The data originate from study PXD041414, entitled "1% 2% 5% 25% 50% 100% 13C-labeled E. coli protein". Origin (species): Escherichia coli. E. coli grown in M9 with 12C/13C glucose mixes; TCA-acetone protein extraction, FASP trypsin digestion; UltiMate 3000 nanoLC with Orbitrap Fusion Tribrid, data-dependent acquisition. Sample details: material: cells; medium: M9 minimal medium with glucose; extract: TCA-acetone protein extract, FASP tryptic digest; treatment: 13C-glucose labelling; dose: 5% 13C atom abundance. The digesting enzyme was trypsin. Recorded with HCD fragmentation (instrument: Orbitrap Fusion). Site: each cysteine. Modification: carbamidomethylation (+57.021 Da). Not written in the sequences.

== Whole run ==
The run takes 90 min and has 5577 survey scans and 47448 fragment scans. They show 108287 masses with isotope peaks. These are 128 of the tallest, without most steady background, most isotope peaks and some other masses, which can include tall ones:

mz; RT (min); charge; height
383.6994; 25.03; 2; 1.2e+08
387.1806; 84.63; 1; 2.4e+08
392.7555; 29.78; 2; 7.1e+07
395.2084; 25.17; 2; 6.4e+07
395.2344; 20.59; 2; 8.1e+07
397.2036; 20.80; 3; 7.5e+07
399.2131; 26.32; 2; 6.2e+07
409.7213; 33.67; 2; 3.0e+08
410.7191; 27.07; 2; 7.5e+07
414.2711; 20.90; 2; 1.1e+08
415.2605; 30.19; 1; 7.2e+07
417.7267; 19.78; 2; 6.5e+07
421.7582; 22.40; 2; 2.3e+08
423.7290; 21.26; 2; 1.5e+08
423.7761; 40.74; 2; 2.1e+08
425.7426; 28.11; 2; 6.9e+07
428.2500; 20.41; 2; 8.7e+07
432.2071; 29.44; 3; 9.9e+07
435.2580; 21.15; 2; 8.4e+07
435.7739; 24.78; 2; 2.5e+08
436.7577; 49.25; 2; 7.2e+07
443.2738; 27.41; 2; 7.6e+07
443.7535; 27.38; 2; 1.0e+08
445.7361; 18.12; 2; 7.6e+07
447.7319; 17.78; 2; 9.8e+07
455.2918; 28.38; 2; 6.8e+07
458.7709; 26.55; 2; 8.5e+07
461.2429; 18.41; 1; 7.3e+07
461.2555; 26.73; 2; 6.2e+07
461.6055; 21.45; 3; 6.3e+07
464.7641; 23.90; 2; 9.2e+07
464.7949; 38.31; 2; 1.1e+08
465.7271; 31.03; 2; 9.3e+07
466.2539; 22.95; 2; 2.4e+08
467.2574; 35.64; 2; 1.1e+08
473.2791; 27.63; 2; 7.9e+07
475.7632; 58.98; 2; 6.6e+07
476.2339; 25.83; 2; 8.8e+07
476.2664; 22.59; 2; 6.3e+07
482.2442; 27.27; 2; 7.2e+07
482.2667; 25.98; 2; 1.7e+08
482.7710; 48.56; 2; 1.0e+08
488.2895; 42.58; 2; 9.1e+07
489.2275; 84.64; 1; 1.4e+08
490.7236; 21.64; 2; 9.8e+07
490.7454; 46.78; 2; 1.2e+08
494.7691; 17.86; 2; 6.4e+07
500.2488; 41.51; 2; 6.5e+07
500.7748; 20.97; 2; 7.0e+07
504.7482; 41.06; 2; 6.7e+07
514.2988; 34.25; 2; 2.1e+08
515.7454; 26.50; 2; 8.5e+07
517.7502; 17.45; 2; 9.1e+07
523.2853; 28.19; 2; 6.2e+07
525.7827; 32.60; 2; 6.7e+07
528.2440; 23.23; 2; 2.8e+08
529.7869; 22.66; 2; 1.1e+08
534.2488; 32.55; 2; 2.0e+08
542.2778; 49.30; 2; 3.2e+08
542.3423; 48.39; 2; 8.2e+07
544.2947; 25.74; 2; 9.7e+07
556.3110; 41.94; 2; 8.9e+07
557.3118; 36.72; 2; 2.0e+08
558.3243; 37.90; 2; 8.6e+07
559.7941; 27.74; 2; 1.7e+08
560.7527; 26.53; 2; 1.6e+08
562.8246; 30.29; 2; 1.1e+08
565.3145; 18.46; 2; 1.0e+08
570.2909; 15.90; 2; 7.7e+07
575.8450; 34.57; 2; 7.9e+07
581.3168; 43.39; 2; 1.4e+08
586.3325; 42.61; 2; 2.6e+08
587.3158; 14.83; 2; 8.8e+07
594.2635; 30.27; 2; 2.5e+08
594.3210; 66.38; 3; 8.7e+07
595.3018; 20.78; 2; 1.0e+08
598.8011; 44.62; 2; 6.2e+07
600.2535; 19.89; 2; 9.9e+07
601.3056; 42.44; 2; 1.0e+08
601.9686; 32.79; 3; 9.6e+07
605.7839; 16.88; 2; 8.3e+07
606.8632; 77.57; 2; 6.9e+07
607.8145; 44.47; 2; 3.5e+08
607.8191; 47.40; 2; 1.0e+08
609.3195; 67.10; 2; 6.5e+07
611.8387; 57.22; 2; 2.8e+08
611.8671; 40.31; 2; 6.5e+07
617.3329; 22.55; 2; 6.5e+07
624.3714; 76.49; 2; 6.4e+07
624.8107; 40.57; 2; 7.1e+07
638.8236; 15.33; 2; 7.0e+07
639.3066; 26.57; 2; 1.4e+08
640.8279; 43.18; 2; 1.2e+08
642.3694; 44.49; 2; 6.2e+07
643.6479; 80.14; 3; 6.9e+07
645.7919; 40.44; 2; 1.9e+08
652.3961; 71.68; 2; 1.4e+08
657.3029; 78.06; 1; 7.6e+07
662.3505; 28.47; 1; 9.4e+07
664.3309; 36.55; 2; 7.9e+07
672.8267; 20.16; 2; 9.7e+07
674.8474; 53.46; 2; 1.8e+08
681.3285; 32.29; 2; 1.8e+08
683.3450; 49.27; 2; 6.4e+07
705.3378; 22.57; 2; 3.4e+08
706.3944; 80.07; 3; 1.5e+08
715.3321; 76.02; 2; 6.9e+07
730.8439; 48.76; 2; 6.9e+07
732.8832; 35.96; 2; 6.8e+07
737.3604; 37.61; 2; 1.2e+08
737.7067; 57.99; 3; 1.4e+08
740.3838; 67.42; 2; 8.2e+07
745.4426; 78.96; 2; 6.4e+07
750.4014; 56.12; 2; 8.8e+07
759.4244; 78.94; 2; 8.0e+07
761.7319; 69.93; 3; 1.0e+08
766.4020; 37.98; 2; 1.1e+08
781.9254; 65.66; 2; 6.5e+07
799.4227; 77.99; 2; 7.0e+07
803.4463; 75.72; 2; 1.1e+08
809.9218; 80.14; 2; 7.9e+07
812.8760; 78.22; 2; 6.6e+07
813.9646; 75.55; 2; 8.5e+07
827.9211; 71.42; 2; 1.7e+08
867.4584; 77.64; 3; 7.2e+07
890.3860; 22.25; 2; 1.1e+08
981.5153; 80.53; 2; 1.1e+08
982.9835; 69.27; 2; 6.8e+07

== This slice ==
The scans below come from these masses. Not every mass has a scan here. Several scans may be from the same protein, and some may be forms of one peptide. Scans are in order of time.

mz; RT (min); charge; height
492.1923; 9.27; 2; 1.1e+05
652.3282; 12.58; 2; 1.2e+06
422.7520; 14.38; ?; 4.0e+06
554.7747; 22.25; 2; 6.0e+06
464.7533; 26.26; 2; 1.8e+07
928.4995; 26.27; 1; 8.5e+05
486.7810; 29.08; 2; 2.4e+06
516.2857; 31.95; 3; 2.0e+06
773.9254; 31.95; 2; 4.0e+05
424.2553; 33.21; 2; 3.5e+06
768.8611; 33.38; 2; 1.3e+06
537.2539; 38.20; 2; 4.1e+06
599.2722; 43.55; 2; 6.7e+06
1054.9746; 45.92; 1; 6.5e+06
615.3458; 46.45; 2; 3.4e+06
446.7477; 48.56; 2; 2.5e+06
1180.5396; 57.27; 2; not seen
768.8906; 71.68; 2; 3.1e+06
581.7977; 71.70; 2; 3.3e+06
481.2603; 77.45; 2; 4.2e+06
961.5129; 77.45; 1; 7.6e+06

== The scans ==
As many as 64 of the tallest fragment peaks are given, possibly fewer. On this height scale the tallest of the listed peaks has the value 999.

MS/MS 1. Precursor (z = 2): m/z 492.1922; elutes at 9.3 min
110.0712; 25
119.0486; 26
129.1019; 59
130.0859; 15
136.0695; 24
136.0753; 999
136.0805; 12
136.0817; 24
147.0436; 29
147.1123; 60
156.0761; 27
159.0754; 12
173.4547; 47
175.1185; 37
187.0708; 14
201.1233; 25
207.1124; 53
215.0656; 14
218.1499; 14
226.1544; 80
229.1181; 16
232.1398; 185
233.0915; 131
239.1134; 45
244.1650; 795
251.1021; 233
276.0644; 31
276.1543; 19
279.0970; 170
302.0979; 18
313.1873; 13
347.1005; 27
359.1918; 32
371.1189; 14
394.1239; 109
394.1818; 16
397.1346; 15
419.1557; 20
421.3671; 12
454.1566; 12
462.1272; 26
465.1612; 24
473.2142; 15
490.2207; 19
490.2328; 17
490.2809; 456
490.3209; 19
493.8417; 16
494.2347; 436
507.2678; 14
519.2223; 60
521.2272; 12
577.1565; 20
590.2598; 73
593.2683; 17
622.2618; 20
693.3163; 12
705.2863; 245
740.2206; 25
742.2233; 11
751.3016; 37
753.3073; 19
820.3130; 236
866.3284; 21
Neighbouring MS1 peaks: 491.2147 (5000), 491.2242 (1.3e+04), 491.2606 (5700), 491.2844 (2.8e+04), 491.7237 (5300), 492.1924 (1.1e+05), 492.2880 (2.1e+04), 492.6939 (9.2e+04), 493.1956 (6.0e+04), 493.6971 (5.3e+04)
Fragment annotation: 147.11 y1+ +K | 244.17 y2+ +P | 359.19 y3+ +D | 519.22 y4+ +C | 590.26 y5+ +A | 705.29 y6+ +D | 820.31 y7+ +D | 279.10 b2+ +YD | 394.12 b3+ +D | 465.16 b4+ +A | 740.22 b6+ +CD | 129.10 y1-H2O+ | 130.09 y1-NH3+ | 226.15 y2-H2O+ | 251.10 a2+ | 159.08 int DA-CO | 187.07 int DA | 276.06 int CD | 302.10 int DDA | 347.10 int DAC | 462.13 int DDAC | 136.08 Imm-Y
Rank 1: YDDACDPK 99%
Source protein: Leucine-specific-binding protein (livK, P04816) (or a close relative)

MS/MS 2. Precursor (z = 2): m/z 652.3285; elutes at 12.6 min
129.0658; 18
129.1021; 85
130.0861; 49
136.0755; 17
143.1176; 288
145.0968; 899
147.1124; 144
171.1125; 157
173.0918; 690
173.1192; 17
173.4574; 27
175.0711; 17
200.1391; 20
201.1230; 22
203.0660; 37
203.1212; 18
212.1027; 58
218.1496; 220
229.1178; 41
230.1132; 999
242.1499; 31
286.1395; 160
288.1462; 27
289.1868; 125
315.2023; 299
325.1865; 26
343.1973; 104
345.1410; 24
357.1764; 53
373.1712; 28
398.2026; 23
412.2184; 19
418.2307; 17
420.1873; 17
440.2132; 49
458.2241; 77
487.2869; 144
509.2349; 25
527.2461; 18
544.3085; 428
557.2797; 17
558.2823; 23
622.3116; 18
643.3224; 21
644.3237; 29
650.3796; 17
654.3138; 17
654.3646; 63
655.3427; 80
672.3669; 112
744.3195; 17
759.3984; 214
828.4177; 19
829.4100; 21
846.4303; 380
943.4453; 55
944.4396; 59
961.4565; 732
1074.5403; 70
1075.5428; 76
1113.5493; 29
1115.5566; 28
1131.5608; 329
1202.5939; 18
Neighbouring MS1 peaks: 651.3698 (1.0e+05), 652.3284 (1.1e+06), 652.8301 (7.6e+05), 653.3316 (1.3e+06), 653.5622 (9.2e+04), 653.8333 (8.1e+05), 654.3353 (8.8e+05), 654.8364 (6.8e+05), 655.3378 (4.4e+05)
Fragment annotation: 147.11 y1+ +K | 218.15 y2+ +A | 289.19 y3+ +A | 487.29 y5+ +PT | 544.31 y6+ +G | 672.37 y7+ +Q | 759.40 y8+ +S | 846.43 y9+ +S | 961.46 y10+ +D | 1074.54 y11+ +L | 1131.56 y12+ +G | 1202.59 y13+ +A | 173.09 b2+ +TA | 230.11 b3+ +G | 343.20 b4+ +L | 458.22 b5+ +D | 129.10 y1-H2O+ | 130.09 y1-NH3+ | 200.14 y2-H2O+ | 201.12 y2-NH3+ | 655.34 y7-NH3+ | 828.42 y9-H2O+ | 829.41 y9-NH3+ | 943.45 y10-H2O+ | 944.44 y10-NH3+ | 1113.55 y12-H2O+ | 557.28 y12-H2O++ | 212.10 b3-H2O+ | 325.19 b4-H2O+ | 440.21 b5-H2O+ | 527.25 b6-H2O+ | 145.10 a2+ | 315.20 a4+ | 643.32 prec-H2O++ | 129.07 int AG | 143.12 int GL-CO | 171.11 int GL | 175.07 int SS | 203.07 int DS | 229.12 int LD | 242.15 int AGL | 286.14 int GLD | 357.18 int AGLD | 373.17 int GLDS | 1075.54 y11+ M+1
Rank 1: TAGLDSSQGPTAAK 99%
Source protein: Leucine-specific-binding protein (livK, P04816)

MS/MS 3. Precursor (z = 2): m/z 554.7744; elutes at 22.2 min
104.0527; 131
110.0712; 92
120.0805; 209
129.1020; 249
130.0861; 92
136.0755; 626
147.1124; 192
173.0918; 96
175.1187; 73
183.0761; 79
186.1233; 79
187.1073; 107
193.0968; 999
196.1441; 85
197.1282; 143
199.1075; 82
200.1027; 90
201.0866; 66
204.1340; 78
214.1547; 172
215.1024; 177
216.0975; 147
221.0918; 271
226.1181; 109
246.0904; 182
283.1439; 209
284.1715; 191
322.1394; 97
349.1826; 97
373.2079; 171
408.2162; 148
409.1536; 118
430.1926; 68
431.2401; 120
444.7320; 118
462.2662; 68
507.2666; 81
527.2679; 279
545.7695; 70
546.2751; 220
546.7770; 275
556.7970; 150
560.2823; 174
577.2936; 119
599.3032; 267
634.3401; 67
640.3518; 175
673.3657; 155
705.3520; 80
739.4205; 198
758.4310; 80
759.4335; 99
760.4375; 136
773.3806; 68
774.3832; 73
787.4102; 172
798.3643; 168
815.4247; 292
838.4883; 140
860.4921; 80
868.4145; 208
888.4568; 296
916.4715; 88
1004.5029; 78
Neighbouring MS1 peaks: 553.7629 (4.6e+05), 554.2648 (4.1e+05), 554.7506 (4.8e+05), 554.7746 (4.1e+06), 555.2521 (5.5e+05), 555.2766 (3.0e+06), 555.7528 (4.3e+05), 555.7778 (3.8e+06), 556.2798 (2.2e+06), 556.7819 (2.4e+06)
Fragment annotation: 147.11 y1+ +K | 284.17 y2+ +H | 431.24 y3+ +F | 560.28 y4+ +E | 673.37 y5+ +I | 787.41 y6+ +N | 888.46 y7+ +T | 444.73 y7++ | 221.09 b2+ +GY | 322.14 b3+ +T | 129.10 y1-H2O+ | 130.09 y1-NH3+ | 193.10 a2+ | 545.77 prec-H2O++ | 110.07 Imm-H | 120.08 Imm-F | 136.08 Imm-Y
Rank 1: GYTNIEFHK 99%
Source protein: D-3-phosphoglycerate dehydrogenase (serA, P0A9T2)

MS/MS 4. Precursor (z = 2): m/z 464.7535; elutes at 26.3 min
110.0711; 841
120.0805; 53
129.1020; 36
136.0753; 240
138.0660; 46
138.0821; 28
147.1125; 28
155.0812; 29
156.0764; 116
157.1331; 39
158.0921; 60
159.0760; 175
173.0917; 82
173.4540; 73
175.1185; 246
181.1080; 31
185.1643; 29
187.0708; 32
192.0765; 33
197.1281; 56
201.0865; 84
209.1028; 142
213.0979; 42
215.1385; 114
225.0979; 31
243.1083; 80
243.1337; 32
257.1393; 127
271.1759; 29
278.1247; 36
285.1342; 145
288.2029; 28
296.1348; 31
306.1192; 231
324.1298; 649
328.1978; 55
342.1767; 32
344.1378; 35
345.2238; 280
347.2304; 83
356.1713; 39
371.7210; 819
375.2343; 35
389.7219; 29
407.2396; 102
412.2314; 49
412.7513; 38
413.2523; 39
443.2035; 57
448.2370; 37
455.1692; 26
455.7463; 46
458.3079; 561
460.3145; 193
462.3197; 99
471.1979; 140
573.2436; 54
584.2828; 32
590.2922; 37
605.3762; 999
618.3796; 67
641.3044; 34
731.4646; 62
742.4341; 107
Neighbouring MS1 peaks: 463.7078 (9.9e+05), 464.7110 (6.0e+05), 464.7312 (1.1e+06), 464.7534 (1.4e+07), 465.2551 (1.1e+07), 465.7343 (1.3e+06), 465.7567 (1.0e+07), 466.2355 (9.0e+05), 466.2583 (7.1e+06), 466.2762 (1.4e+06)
Fragment annotation: 175.12 y1+ +R | 288.20 y2+ +L | 345.22 y3+ +G | 458.31 y4+ +I | 605.38 y5+ +F | 742.43 y6+ +H | 371.72 y6++ | 407.24 y7++ +A | 187.07 b2+ +DA | 324.13 b3+ +H | 471.20 b4+ +F | 584.28 b5+ +I | 641.30 b6+ +G | 158.09 y1-NH3+ | 271.18 y2-NH3+ | 328.20 y3-NH3+ | 306.12 b3-H2O+ | 159.08 a2+ | 296.13 a3+ | 443.20 a4+ | 455.75 prec-H2O++ | 181.11 int AH-CO | 209.10 int AH | 257.14 int HF-CO | 285.13 int HF | 356.17 int AHF | 110.07 Imm-H | 120.08 Imm-F
Rank 1: DAHFIGLR 99%
Source protein: D-3-phosphoglycerate dehydrogenase (serA, P0A9T2)

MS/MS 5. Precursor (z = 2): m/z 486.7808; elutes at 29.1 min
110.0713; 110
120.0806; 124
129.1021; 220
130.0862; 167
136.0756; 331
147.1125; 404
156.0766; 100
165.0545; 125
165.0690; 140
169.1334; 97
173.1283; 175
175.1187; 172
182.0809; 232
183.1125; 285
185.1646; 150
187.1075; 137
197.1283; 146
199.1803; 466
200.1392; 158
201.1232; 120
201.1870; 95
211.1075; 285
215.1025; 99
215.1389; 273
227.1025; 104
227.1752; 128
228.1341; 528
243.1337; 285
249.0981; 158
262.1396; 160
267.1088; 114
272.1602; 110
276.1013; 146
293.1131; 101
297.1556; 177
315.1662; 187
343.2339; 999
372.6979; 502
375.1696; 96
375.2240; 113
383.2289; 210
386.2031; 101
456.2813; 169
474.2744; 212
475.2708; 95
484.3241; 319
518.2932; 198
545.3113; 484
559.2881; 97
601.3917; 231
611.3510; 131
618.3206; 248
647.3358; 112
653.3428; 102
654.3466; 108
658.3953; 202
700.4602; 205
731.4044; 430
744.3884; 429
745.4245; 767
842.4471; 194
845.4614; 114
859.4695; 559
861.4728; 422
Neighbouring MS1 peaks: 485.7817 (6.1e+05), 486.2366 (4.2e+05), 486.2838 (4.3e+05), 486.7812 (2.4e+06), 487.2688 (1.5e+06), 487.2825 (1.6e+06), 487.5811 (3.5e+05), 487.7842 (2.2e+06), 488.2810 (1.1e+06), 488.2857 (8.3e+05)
Fragment annotation: 147.11 y1+ +K | 343.23 y3+ +PV | 474.27 y4+ +M | 545.31 y5+ +A | 658.40 y6+ +L | 745.42 y7+ +S | 859.47 y8+ +N | 228.13 b2+ +IN | 315.17 b3+ +S | 129.10 y1-H2O+ | 130.09 y1-NH3+ | 842.45 y8-NH3+ | 211.11 b2-NH3+ | 297.16 b3-H2O+ | 200.14 a2+ | 272.16 int SLA | 386.20 int NSLA
Rank 1: INSLAMPVK 99%
Source protein: Iron-sulfur cluster assembly protein SufD (sufD, P77689)

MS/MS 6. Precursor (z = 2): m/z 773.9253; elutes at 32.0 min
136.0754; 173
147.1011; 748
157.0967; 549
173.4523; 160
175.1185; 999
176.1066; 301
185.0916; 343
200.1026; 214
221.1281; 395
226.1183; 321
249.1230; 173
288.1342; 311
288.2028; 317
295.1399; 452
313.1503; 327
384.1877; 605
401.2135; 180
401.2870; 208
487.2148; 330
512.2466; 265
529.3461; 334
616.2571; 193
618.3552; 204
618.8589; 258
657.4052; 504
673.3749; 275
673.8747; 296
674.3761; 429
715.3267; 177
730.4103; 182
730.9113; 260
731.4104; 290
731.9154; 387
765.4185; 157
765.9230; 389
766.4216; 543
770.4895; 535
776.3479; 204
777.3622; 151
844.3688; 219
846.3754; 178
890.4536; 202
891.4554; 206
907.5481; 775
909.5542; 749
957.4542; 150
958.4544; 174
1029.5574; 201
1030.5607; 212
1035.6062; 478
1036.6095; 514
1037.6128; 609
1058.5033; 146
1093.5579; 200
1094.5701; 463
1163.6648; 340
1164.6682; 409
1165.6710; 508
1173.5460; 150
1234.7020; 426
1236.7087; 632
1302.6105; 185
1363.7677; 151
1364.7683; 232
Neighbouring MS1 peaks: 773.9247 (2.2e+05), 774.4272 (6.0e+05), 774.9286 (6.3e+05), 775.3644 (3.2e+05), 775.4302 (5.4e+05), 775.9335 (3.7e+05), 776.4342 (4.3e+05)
Fragment annotation: 175.12 y1+ +R | 288.20 y2+ +L | 401.29 y3+ +L | 529.35 y4+ +Q | 657.41 y5+ +Q | 770.49 y6+ +L | 907.55 y7+ +H | 1035.61 y8+ +Q | 1163.66 y9+ +Q | 1234.70 y10+ +A | 730.41 y12++ +PQ | 185.09 b2+ +SP | 313.15 b3+ +Q | 384.19 b4+ +A | 512.25 b5+ +Q | 777.36 b7+ +QH | 890.45 b8+ +L | 673.37 y11-NH3++ | 295.14 b3-H2O+ | 157.10 a2+ | 765.42 prec-NH3++ | 673.87 y11-NH3++ M+1 | 674.38 y11-NH3++ M+2 | 730.91 y12++ M+1 | 731.41 y12++ M+2 | 731.92 y12++ M+3 | 891.46 b8+ M+1 | 1036.61 y8+ M+1 | 1037.61 y8+ M+2 | 1164.67 y9+ M+1 | 1165.67 y9+ M+2
Rank 1: SPQAQQHLQQLLR 99%
Source protein: Iron-sulfur cluster assembly protein SufD (sufD, P77689)

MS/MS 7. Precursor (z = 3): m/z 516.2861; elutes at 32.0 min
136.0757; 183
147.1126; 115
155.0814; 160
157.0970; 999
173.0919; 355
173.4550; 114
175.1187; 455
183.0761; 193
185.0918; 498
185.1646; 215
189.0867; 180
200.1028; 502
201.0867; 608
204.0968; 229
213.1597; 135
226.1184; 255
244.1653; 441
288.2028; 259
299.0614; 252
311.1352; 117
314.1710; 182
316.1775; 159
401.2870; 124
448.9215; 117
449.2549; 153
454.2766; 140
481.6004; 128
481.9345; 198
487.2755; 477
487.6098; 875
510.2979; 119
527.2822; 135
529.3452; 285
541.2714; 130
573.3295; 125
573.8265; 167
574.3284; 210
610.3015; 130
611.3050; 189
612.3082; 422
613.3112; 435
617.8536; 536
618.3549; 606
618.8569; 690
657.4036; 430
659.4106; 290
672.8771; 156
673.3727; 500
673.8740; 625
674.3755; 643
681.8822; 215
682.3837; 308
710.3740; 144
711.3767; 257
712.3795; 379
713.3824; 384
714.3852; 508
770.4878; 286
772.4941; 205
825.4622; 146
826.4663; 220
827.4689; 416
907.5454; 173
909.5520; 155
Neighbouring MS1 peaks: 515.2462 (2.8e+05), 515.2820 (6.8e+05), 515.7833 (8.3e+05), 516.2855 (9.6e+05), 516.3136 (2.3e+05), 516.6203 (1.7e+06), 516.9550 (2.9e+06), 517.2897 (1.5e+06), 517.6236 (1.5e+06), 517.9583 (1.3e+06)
Same neutral mass as scan 6, in a different charge state and at about the same time. The peaks in common include scan 6's b2+, y1+, y2+, y3+, y4+, y5+, y6+ and y7+.
Fragment annotation: 175.12 y1+ +R | 288.20 y2+ +L | 401.29 y3+ +L | 529.35 y4+ +Q | 657.40 y5+ +Q | 770.49 y6+ +L | 907.55 y7+ +H | 454.28 y7++ | 617.85 y10++ +AQQ | 681.88 y11++ +Q | 487.28 y12+++ +P | 185.09 b2+ +SP | 573.83 y9-NH3++ | 673.37 y11-NH3++ | 157.10 a2+ | 574.33 y9-NH3++ M+1 | 618.35 y10++ M+1 | 618.86 y10++ M+2 | 673.87 y11-NH3++ M+1 | 674.38 y11-NH3++ M+2 | 682.38 y11++ M+1
Rank 1: SPQAQQHLQQLLR 99%
Source protein: Iron-sulfur cluster assembly protein SufD (sufD, P77689)

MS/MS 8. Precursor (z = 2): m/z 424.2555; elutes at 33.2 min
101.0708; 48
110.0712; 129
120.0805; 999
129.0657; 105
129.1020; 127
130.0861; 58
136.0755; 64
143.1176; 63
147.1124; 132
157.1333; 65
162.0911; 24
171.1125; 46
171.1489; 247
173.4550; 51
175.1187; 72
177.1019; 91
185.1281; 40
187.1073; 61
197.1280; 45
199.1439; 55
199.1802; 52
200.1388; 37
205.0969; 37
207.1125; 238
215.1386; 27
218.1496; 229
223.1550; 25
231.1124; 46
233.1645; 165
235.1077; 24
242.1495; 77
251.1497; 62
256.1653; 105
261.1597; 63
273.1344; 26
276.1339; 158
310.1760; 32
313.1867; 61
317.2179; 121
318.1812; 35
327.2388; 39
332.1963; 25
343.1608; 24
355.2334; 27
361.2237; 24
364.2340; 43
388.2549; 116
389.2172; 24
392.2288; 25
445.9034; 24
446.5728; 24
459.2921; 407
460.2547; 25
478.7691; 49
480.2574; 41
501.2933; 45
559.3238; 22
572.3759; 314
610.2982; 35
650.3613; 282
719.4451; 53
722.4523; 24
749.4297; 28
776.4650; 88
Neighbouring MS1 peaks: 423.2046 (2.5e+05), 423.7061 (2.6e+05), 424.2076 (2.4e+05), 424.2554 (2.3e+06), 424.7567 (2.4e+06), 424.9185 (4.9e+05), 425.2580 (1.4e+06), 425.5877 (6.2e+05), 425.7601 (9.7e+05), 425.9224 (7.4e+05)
Fragment annotation: 147.11 y1+ +K | 218.15 y2+ +A | 317.22 y3+ +V | 388.25 y4+ +A | 459.29 y5+ +A | 572.38 y6+ +L | 719.45 y7+ +F | 776.47 y8+ +G | 129.07 b2+ +AG | 276.13 b3+ +F | 389.22 b4+ +L | 460.25 b5+ +A | 129.10 y1-H2O+ | 130.09 y1-NH3+ | 200.14 y2-H2O+ | 101.07 a2+ | 361.22 a4+ | 143.12 int AV-CO | 157.13 int LA-CO | 171.11 int AV | 177.10 int GF-CO | 185.13 int LA | 205.10 int GF | 233.16 int FL-CO | 242.15 int AAV | 256.17 int LAA | 261.16 int FL | 313.19 int AAVA | 318.18 int GFL | 332.20 int FLA | 355.23 int LAAV | 120.08 Imm-F
Rank 1: AGFLAAVAK 99%
Source protein: a variant or close relative of Aconitate hydratase B (acnB, P36683)

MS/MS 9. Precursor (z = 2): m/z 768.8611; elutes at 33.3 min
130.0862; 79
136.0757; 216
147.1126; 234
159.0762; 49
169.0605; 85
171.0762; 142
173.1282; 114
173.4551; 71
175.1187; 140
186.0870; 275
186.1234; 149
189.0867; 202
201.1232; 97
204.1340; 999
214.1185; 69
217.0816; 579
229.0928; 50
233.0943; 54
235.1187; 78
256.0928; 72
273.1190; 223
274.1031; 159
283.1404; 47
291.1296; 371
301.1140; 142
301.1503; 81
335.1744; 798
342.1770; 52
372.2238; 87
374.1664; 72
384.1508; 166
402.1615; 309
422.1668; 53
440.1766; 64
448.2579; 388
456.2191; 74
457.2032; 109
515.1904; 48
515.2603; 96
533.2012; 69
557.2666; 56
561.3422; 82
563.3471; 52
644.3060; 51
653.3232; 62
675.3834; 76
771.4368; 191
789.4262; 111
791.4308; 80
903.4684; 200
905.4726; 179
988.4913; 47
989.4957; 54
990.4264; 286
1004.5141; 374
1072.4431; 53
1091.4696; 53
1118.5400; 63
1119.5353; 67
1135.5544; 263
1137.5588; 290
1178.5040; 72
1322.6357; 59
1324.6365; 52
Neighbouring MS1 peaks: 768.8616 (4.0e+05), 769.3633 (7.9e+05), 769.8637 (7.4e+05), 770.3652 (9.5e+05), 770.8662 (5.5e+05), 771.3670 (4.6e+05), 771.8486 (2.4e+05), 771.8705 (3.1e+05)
Fragment annotation: 147.11 y1+ +K | 204.13 y2+ +G | 335.17 y3+ +M | 448.26 y4+ +L | 561.34 y5+ +L | 675.38 y6+ +N | 789.43 y7+ +N | 903.47 y8+ +N | 1004.51 y9+ +T | 1135.55 y10+ +M | 217.08 b2+ +TD | 274.10 b3+ +G | 402.16 b4+ +Q | 533.20 b5+ +M | 130.09 y1-NH3+ | 186.12 y2-H2O+ | 1118.54 y10-NH3+ | 256.09 b3-H2O+ | 384.15 b4-H2O+ | 515.19 b5-H2O+ | 1072.44 b10-NH3+ | 189.09 a2+ | 374.17 a4+ | 186.09 int GQ | 229.09 int NN | 233.09 int MT | 301.11 int DGQ | 342.18 int NNL | 456.22 int NNNL | 1119.54 y10-NH3+ M+1
Rank 1: TDGQMTNNNLLMGK 99%
Source protein: Iron-sulfur cluster assembly protein SufD (sufD, P77689)

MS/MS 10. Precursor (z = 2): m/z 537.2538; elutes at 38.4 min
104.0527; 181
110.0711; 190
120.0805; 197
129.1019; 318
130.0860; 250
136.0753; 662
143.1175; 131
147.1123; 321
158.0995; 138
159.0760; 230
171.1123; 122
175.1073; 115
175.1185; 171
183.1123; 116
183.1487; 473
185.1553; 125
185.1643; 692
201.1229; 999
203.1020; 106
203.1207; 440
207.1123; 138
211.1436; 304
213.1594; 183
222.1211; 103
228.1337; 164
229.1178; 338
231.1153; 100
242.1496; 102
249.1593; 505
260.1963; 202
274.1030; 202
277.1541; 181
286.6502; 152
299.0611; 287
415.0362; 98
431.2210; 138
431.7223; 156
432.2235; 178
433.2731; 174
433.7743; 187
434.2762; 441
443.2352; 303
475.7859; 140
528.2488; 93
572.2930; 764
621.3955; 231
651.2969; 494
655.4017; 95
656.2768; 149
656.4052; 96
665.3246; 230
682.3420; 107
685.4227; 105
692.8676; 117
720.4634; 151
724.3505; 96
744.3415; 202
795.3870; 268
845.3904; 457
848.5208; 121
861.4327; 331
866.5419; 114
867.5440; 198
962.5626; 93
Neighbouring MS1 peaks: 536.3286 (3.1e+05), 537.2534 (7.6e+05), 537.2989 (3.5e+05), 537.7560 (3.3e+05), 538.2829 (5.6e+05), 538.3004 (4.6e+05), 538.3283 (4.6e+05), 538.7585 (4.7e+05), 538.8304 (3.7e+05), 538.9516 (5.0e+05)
Fragment annotation: 175.12 y1+ +R | 572.29 y5+ | 286.65 y5++ | 744.34 y7+ +GD | 845.39 y8+ +T | 229.12 b2+ +DL | 201.12 a2+ | 528.25 prec-H2O++ | 274.10 int TGD
Rank 1: DLTGDPWGGR 90%
Source protein: Cytochrome bo(3) ubiquinol oxidase subunit 1 (cyoB, P0ABJ0)

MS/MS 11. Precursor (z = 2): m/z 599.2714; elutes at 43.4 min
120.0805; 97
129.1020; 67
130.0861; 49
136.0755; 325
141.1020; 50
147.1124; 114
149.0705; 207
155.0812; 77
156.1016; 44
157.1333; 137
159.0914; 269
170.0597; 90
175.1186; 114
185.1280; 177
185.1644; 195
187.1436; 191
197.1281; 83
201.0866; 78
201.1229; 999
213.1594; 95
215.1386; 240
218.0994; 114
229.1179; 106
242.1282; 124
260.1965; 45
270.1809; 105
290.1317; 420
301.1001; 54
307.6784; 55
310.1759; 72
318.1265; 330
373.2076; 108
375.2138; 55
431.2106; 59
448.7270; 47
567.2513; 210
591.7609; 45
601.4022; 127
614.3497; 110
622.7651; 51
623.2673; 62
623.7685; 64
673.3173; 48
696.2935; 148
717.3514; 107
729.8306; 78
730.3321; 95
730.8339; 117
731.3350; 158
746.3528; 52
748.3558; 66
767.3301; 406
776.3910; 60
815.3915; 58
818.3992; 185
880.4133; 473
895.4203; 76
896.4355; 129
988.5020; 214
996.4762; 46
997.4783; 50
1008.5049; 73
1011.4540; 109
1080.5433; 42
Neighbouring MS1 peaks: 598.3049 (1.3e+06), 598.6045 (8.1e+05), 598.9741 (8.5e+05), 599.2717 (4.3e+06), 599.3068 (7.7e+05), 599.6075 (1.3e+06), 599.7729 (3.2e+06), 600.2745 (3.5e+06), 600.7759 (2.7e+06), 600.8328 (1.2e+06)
Fragment annotation: 175.12 y1+ +R | 567.25 y5+ | 696.29 y6+ +E | 767.33 y7+ +A | 880.41 y8+ +I | 1011.45 y9+ +M | 318.13 b2+ +WM | 431.21 b3+ +I | 290.13 a2+ | 136.08 Imm-Y | 159.09 Imm-W
Rank 1: WMIAEGYGDR 99%
Source protein: Aconitate hydratase B (acnB, P36683)

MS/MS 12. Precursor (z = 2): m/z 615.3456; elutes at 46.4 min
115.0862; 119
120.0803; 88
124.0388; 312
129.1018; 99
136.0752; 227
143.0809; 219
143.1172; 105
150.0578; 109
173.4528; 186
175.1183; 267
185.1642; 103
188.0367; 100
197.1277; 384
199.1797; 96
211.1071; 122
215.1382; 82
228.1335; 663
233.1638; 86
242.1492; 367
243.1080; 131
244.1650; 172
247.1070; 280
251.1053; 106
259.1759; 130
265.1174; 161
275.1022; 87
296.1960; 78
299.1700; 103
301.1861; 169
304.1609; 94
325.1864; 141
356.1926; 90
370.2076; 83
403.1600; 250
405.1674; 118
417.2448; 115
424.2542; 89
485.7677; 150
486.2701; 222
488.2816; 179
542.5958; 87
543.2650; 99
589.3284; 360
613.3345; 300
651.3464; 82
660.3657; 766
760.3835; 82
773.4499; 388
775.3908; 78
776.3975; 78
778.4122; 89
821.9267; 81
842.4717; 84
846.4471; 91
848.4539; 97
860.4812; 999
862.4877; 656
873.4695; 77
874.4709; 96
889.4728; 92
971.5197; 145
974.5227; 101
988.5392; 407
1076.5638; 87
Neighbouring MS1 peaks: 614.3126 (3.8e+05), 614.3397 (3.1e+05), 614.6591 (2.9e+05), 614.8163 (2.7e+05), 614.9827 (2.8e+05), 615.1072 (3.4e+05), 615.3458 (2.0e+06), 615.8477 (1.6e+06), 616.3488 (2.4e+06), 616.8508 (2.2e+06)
Fragment annotation: 175.12 y1+ +R | 304.16 y2+ +E | 417.24 y3+ +L | 488.28 y4+ +A | 589.33 y5+ +T | 660.37 y6+ +A | 773.45 y7+ +L | 860.48 y8+ +S | 988.54 y9+ +Q | 143.08 b2+ +AA | 242.15 b3+ +V | 370.21 b4+ +Q | 842.47 y8-H2O+ | 971.52 y9-NH3+ | 485.77 y9-H2O++ | 115.09 a2+ | 228.13 int VQ | 299.17 int AVQ
Rank 1: AAVQSLATALER 99%
Source protein: Leucine-specific-binding protein (livK, P04816)

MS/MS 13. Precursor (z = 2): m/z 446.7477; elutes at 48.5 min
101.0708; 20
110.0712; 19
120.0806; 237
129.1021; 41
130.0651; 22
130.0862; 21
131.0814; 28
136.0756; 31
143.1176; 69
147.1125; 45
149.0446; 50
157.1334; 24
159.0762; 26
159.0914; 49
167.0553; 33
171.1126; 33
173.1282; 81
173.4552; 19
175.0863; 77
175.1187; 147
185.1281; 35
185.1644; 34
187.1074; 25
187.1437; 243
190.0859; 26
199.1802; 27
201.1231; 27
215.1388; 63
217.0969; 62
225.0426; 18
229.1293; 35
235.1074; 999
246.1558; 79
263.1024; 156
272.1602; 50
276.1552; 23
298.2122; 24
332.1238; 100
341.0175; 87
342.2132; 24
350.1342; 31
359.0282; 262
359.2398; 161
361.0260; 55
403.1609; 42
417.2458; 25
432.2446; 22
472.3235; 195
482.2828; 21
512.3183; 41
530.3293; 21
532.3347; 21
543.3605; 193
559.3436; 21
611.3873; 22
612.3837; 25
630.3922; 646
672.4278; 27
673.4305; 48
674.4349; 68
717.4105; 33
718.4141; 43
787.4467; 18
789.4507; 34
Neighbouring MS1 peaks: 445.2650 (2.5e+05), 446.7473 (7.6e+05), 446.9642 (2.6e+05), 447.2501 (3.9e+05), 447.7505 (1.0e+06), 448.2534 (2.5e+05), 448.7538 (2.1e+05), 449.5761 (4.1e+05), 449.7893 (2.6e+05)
Fragment annotation: 175.12 y1+ +R | 246.16 y2+ +A | 359.24 y3+ +I | 472.32 y4+ +L | 543.36 y5+ +A | 630.39 y6+ +S | 263.10 b2+ +DF | 350.13 b3+ +S | 229.13 y2-NH3+ | 342.21 y3-NH3+ | 612.38 y6-H2O+ | 332.12 b3-H2O+ | 403.16 b4-H2O+ | 235.11 a2+ | 131.08 int SA-CO | 157.13 int AL-CO | 159.08 int SA | 185.13 int AL | 272.16 int SAL | 298.21 int ALI | 120.08 Imm-F
Rank 1: DFSALIAR 99%
Source protein: Leucine-specific-binding protein (livK, P04816)

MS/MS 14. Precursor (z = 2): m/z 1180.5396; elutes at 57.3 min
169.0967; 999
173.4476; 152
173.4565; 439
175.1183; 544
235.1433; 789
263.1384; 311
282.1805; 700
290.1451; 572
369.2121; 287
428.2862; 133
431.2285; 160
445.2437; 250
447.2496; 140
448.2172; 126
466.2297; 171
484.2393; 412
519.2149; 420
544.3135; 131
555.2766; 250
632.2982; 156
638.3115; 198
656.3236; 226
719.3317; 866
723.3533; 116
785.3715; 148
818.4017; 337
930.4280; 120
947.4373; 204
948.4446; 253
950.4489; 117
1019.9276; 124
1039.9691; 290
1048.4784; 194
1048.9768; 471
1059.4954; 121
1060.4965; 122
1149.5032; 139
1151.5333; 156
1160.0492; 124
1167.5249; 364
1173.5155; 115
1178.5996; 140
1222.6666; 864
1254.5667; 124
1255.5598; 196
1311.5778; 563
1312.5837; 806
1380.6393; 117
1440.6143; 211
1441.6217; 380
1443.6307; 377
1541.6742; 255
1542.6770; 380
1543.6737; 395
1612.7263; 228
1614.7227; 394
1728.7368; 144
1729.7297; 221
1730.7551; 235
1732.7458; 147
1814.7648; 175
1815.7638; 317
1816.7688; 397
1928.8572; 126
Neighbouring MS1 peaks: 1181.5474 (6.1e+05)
Fragment annotation: 175.12 y1+ +R | 290.15 y2+ +D | 519.21 y4+ +ND | 632.30 y5+ +I | 719.33 y6+ +S | 818.40 y7+ +V | 947.44 y8+ +E | 1167.52 y10+ +GY | 1254.57 y11+ +S | 1311.58 y12+ +G | 1440.61 y13+ +E | 1541.67 y14+ +T | 1814.76 y17+ +SDA | 1048.48 y20++ +PAL | 263.14 b2+ +YV | 431.23 b4+ +PA | 544.31 b5+ +L | 1149.50 y10-H2O+ | 1039.97 y20-NH3++ | 235.14 a2+ | 282.18 int PAL | 369.21 int PALS | 484.24 int PALSD | 555.28 int PALSDA | 948.44 y8+ M+1 | 1048.98 y20++ M+1 | 1255.56 y11+ M+1 | 1312.58 y12+ M+1 | 1441.62 y13+ M+1 | 1542.68 y14+ M+1 | 1543.67 y14+ M+2 | 1815.76 y17+ M+1 | 1816.77 y17+ M+2
Rank 1: YVPALSDATEGSGYEVSINDDR as its M+2 isotope 99%
Source protein: Iron-sulfur cluster assembly protein SufD (sufD, P77689)

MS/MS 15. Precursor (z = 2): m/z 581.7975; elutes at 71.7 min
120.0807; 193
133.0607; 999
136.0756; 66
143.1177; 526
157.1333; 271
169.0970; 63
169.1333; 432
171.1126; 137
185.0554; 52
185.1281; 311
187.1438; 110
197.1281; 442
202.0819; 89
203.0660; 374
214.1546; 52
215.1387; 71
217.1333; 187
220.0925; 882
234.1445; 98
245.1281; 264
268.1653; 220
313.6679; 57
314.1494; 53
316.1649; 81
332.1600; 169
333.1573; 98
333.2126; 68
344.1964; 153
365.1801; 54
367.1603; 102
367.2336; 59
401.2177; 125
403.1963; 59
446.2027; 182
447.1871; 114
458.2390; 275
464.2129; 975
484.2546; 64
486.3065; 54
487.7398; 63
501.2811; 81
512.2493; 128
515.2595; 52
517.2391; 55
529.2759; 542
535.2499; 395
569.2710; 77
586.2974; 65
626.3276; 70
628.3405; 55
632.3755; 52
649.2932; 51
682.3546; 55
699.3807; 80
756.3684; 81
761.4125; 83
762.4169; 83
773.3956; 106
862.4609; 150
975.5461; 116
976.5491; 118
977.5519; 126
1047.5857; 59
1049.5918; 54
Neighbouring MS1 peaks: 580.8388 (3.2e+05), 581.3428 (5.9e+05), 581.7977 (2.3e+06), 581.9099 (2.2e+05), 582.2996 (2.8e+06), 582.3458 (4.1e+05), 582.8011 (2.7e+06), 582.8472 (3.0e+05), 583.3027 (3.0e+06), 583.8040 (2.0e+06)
Fragment annotation: 133.06 y1+ +N | 220.09 y2+ +S | 367.16 y3+ +F | 464.21 y4+ +P | 535.25 y5+ +A | 649.29 y6+ +N | 171.11 b2+ +GI | 268.17 b3+ +P | 367.23 b4+ +V | 628.34 b6+ +FN | 699.38 b7+ +A | 202.08 y2-H2O+ | 203.07 y2-NH3+ | 446.20 y4-H2O+ | 447.19 y4-NH3+ | 517.24 y5-H2O+ | 682.35 b7-NH3+ | 143.12 a2+ | 169.10 int AP | 169.13 int PV-CO | 197.13 int PV | 217.13 int PF-CO | 245.13 int PF | 314.15 int PFS-H2O | 316.16 int APF | 332.16 int PFS | 333.16 int FNA | 344.20 int PVF | 403.20 int APFS | 458.24 int PVFN | 529.28 int PVFNA | 626.33 int PVFNAP | 120.08 Imm-F
Rank 1: GIPVFNAPFSN 99%
Source protein: D-3-phosphoglycerate dehydrogenase (serA, P0A9T2)

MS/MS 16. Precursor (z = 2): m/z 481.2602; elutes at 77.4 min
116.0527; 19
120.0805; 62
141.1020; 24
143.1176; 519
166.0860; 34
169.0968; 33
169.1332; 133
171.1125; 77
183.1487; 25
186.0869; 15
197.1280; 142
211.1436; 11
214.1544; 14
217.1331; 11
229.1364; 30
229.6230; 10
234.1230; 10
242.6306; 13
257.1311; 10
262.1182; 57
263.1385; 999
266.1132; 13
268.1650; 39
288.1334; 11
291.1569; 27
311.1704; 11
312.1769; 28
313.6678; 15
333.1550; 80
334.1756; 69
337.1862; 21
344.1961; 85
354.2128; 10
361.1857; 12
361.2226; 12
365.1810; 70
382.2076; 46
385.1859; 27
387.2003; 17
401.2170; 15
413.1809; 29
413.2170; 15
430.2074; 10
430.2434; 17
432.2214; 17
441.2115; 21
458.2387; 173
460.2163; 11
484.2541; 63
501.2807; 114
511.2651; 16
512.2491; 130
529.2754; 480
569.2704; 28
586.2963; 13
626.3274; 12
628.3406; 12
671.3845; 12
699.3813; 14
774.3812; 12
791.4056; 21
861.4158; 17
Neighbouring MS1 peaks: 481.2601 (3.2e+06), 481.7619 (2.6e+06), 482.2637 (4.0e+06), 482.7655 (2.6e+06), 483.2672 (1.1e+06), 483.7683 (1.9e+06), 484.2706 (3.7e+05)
Compared with scan 15, the neutral mass is about 201.07 Da lighter. Recurring here: that scan's b2+, b3+, b6+ and b7+. Shifted by that mass: that scan's y3+ to 166.09 (y1+ here), y4+ to 263.14 (y2+ here), y5+ to 334.18 (y3+ here).
Fragment annotation: 166.09 y1+ +F | 263.14 y2+ +P | 334.18 y3+ +A | 791.41 y7+ | 171.11 b2+ +GI | 268.17 b3+ +P | 628.34 b6+ +VFN | 699.38 b7+ +A | 430.21 y4-H2O+ | 774.38 y7-NH3+ | 143.12 a2+ | 671.38 a7+ | 141.10 int AP-CO | 169.10 int AP | 169.13 int PV-CO | 183.15 int IP-CO | 186.09 int NA | 197.13 int PV | 211.14 int IP | 234.12 int FN-CO | 262.12 int FN | 333.16 int FNA | 344.20 int PVF | 361.19 int VFN | 432.22 int VFNA | 458.24 int PVFN | 529.28 int PVFNA | 626.33 int PVFNAP | 120.08 Imm-F
Rank 1: GIPVFNAPF 95%
Source protein: D-3-phosphoglycerate dehydrogenase (serA, P0A9T2)

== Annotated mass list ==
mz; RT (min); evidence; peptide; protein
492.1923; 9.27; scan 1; YDDACDPK; livK (or a close relative)
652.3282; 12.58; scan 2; TAGLDSSQGPTAAK; livK
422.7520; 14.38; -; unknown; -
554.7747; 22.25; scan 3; GYTNIEFHK; serA
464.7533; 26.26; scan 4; DAHFIGLR; serA
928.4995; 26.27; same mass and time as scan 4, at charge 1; DAHFIGLR; serA
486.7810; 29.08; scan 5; INSLAMPVK; sufD
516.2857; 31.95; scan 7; SPQAQQHLQQLLR; sufD
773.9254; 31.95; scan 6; SPQAQQHLQQLLR; sufD
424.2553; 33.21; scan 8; AGFLAAVAK; a variant or close relative of acnB
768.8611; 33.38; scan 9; TDGQMTNNNLLMGK; sufD
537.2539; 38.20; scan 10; DLTGDPWGGR; cyoB
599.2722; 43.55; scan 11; WMIAEGYGDR; acnB
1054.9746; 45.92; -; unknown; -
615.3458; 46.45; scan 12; AAVQSLATALER; livK
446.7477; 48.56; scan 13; DFSALIAR; livK
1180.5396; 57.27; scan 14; YVPALSDATEGSGYEVSINDDR as its M+2 isotope; sufD
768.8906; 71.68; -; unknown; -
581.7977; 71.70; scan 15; GIPVFNAPFSN; serA
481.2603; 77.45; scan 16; GIPVFNAPF; serA
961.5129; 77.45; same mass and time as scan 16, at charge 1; GIPVFNAPF; serA

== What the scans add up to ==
- Scans 1, 2, 12 and 13: 4 peptides of Leucine-specific-binding protein (livK, P04816). These scans cover residues 72-79, 140-153, 204-211 and 305-316 of its 369 residues. 1 of the peptides could also come from a close relative.
- Scans 3, 4, 15 and 16: 4 peptides of D-3-phosphoglycerate dehydrogenase (serA, P0A9T2). These scans cover residues 31-39, 53-60 and 98-108 of its 410 residues.
- Scans 5, 6, 7, 9 and 14: 4 peptides of Iron-sulfur cluster assembly protein SufD (sufD, P77689). These scans cover residues 26-38, 93-114, 270-278 and 326-339 of its 423 residues.
- Scans 8 and 11: 2 peptides of Aconitate hydratase B (acnB, P36683) or of its close relatives.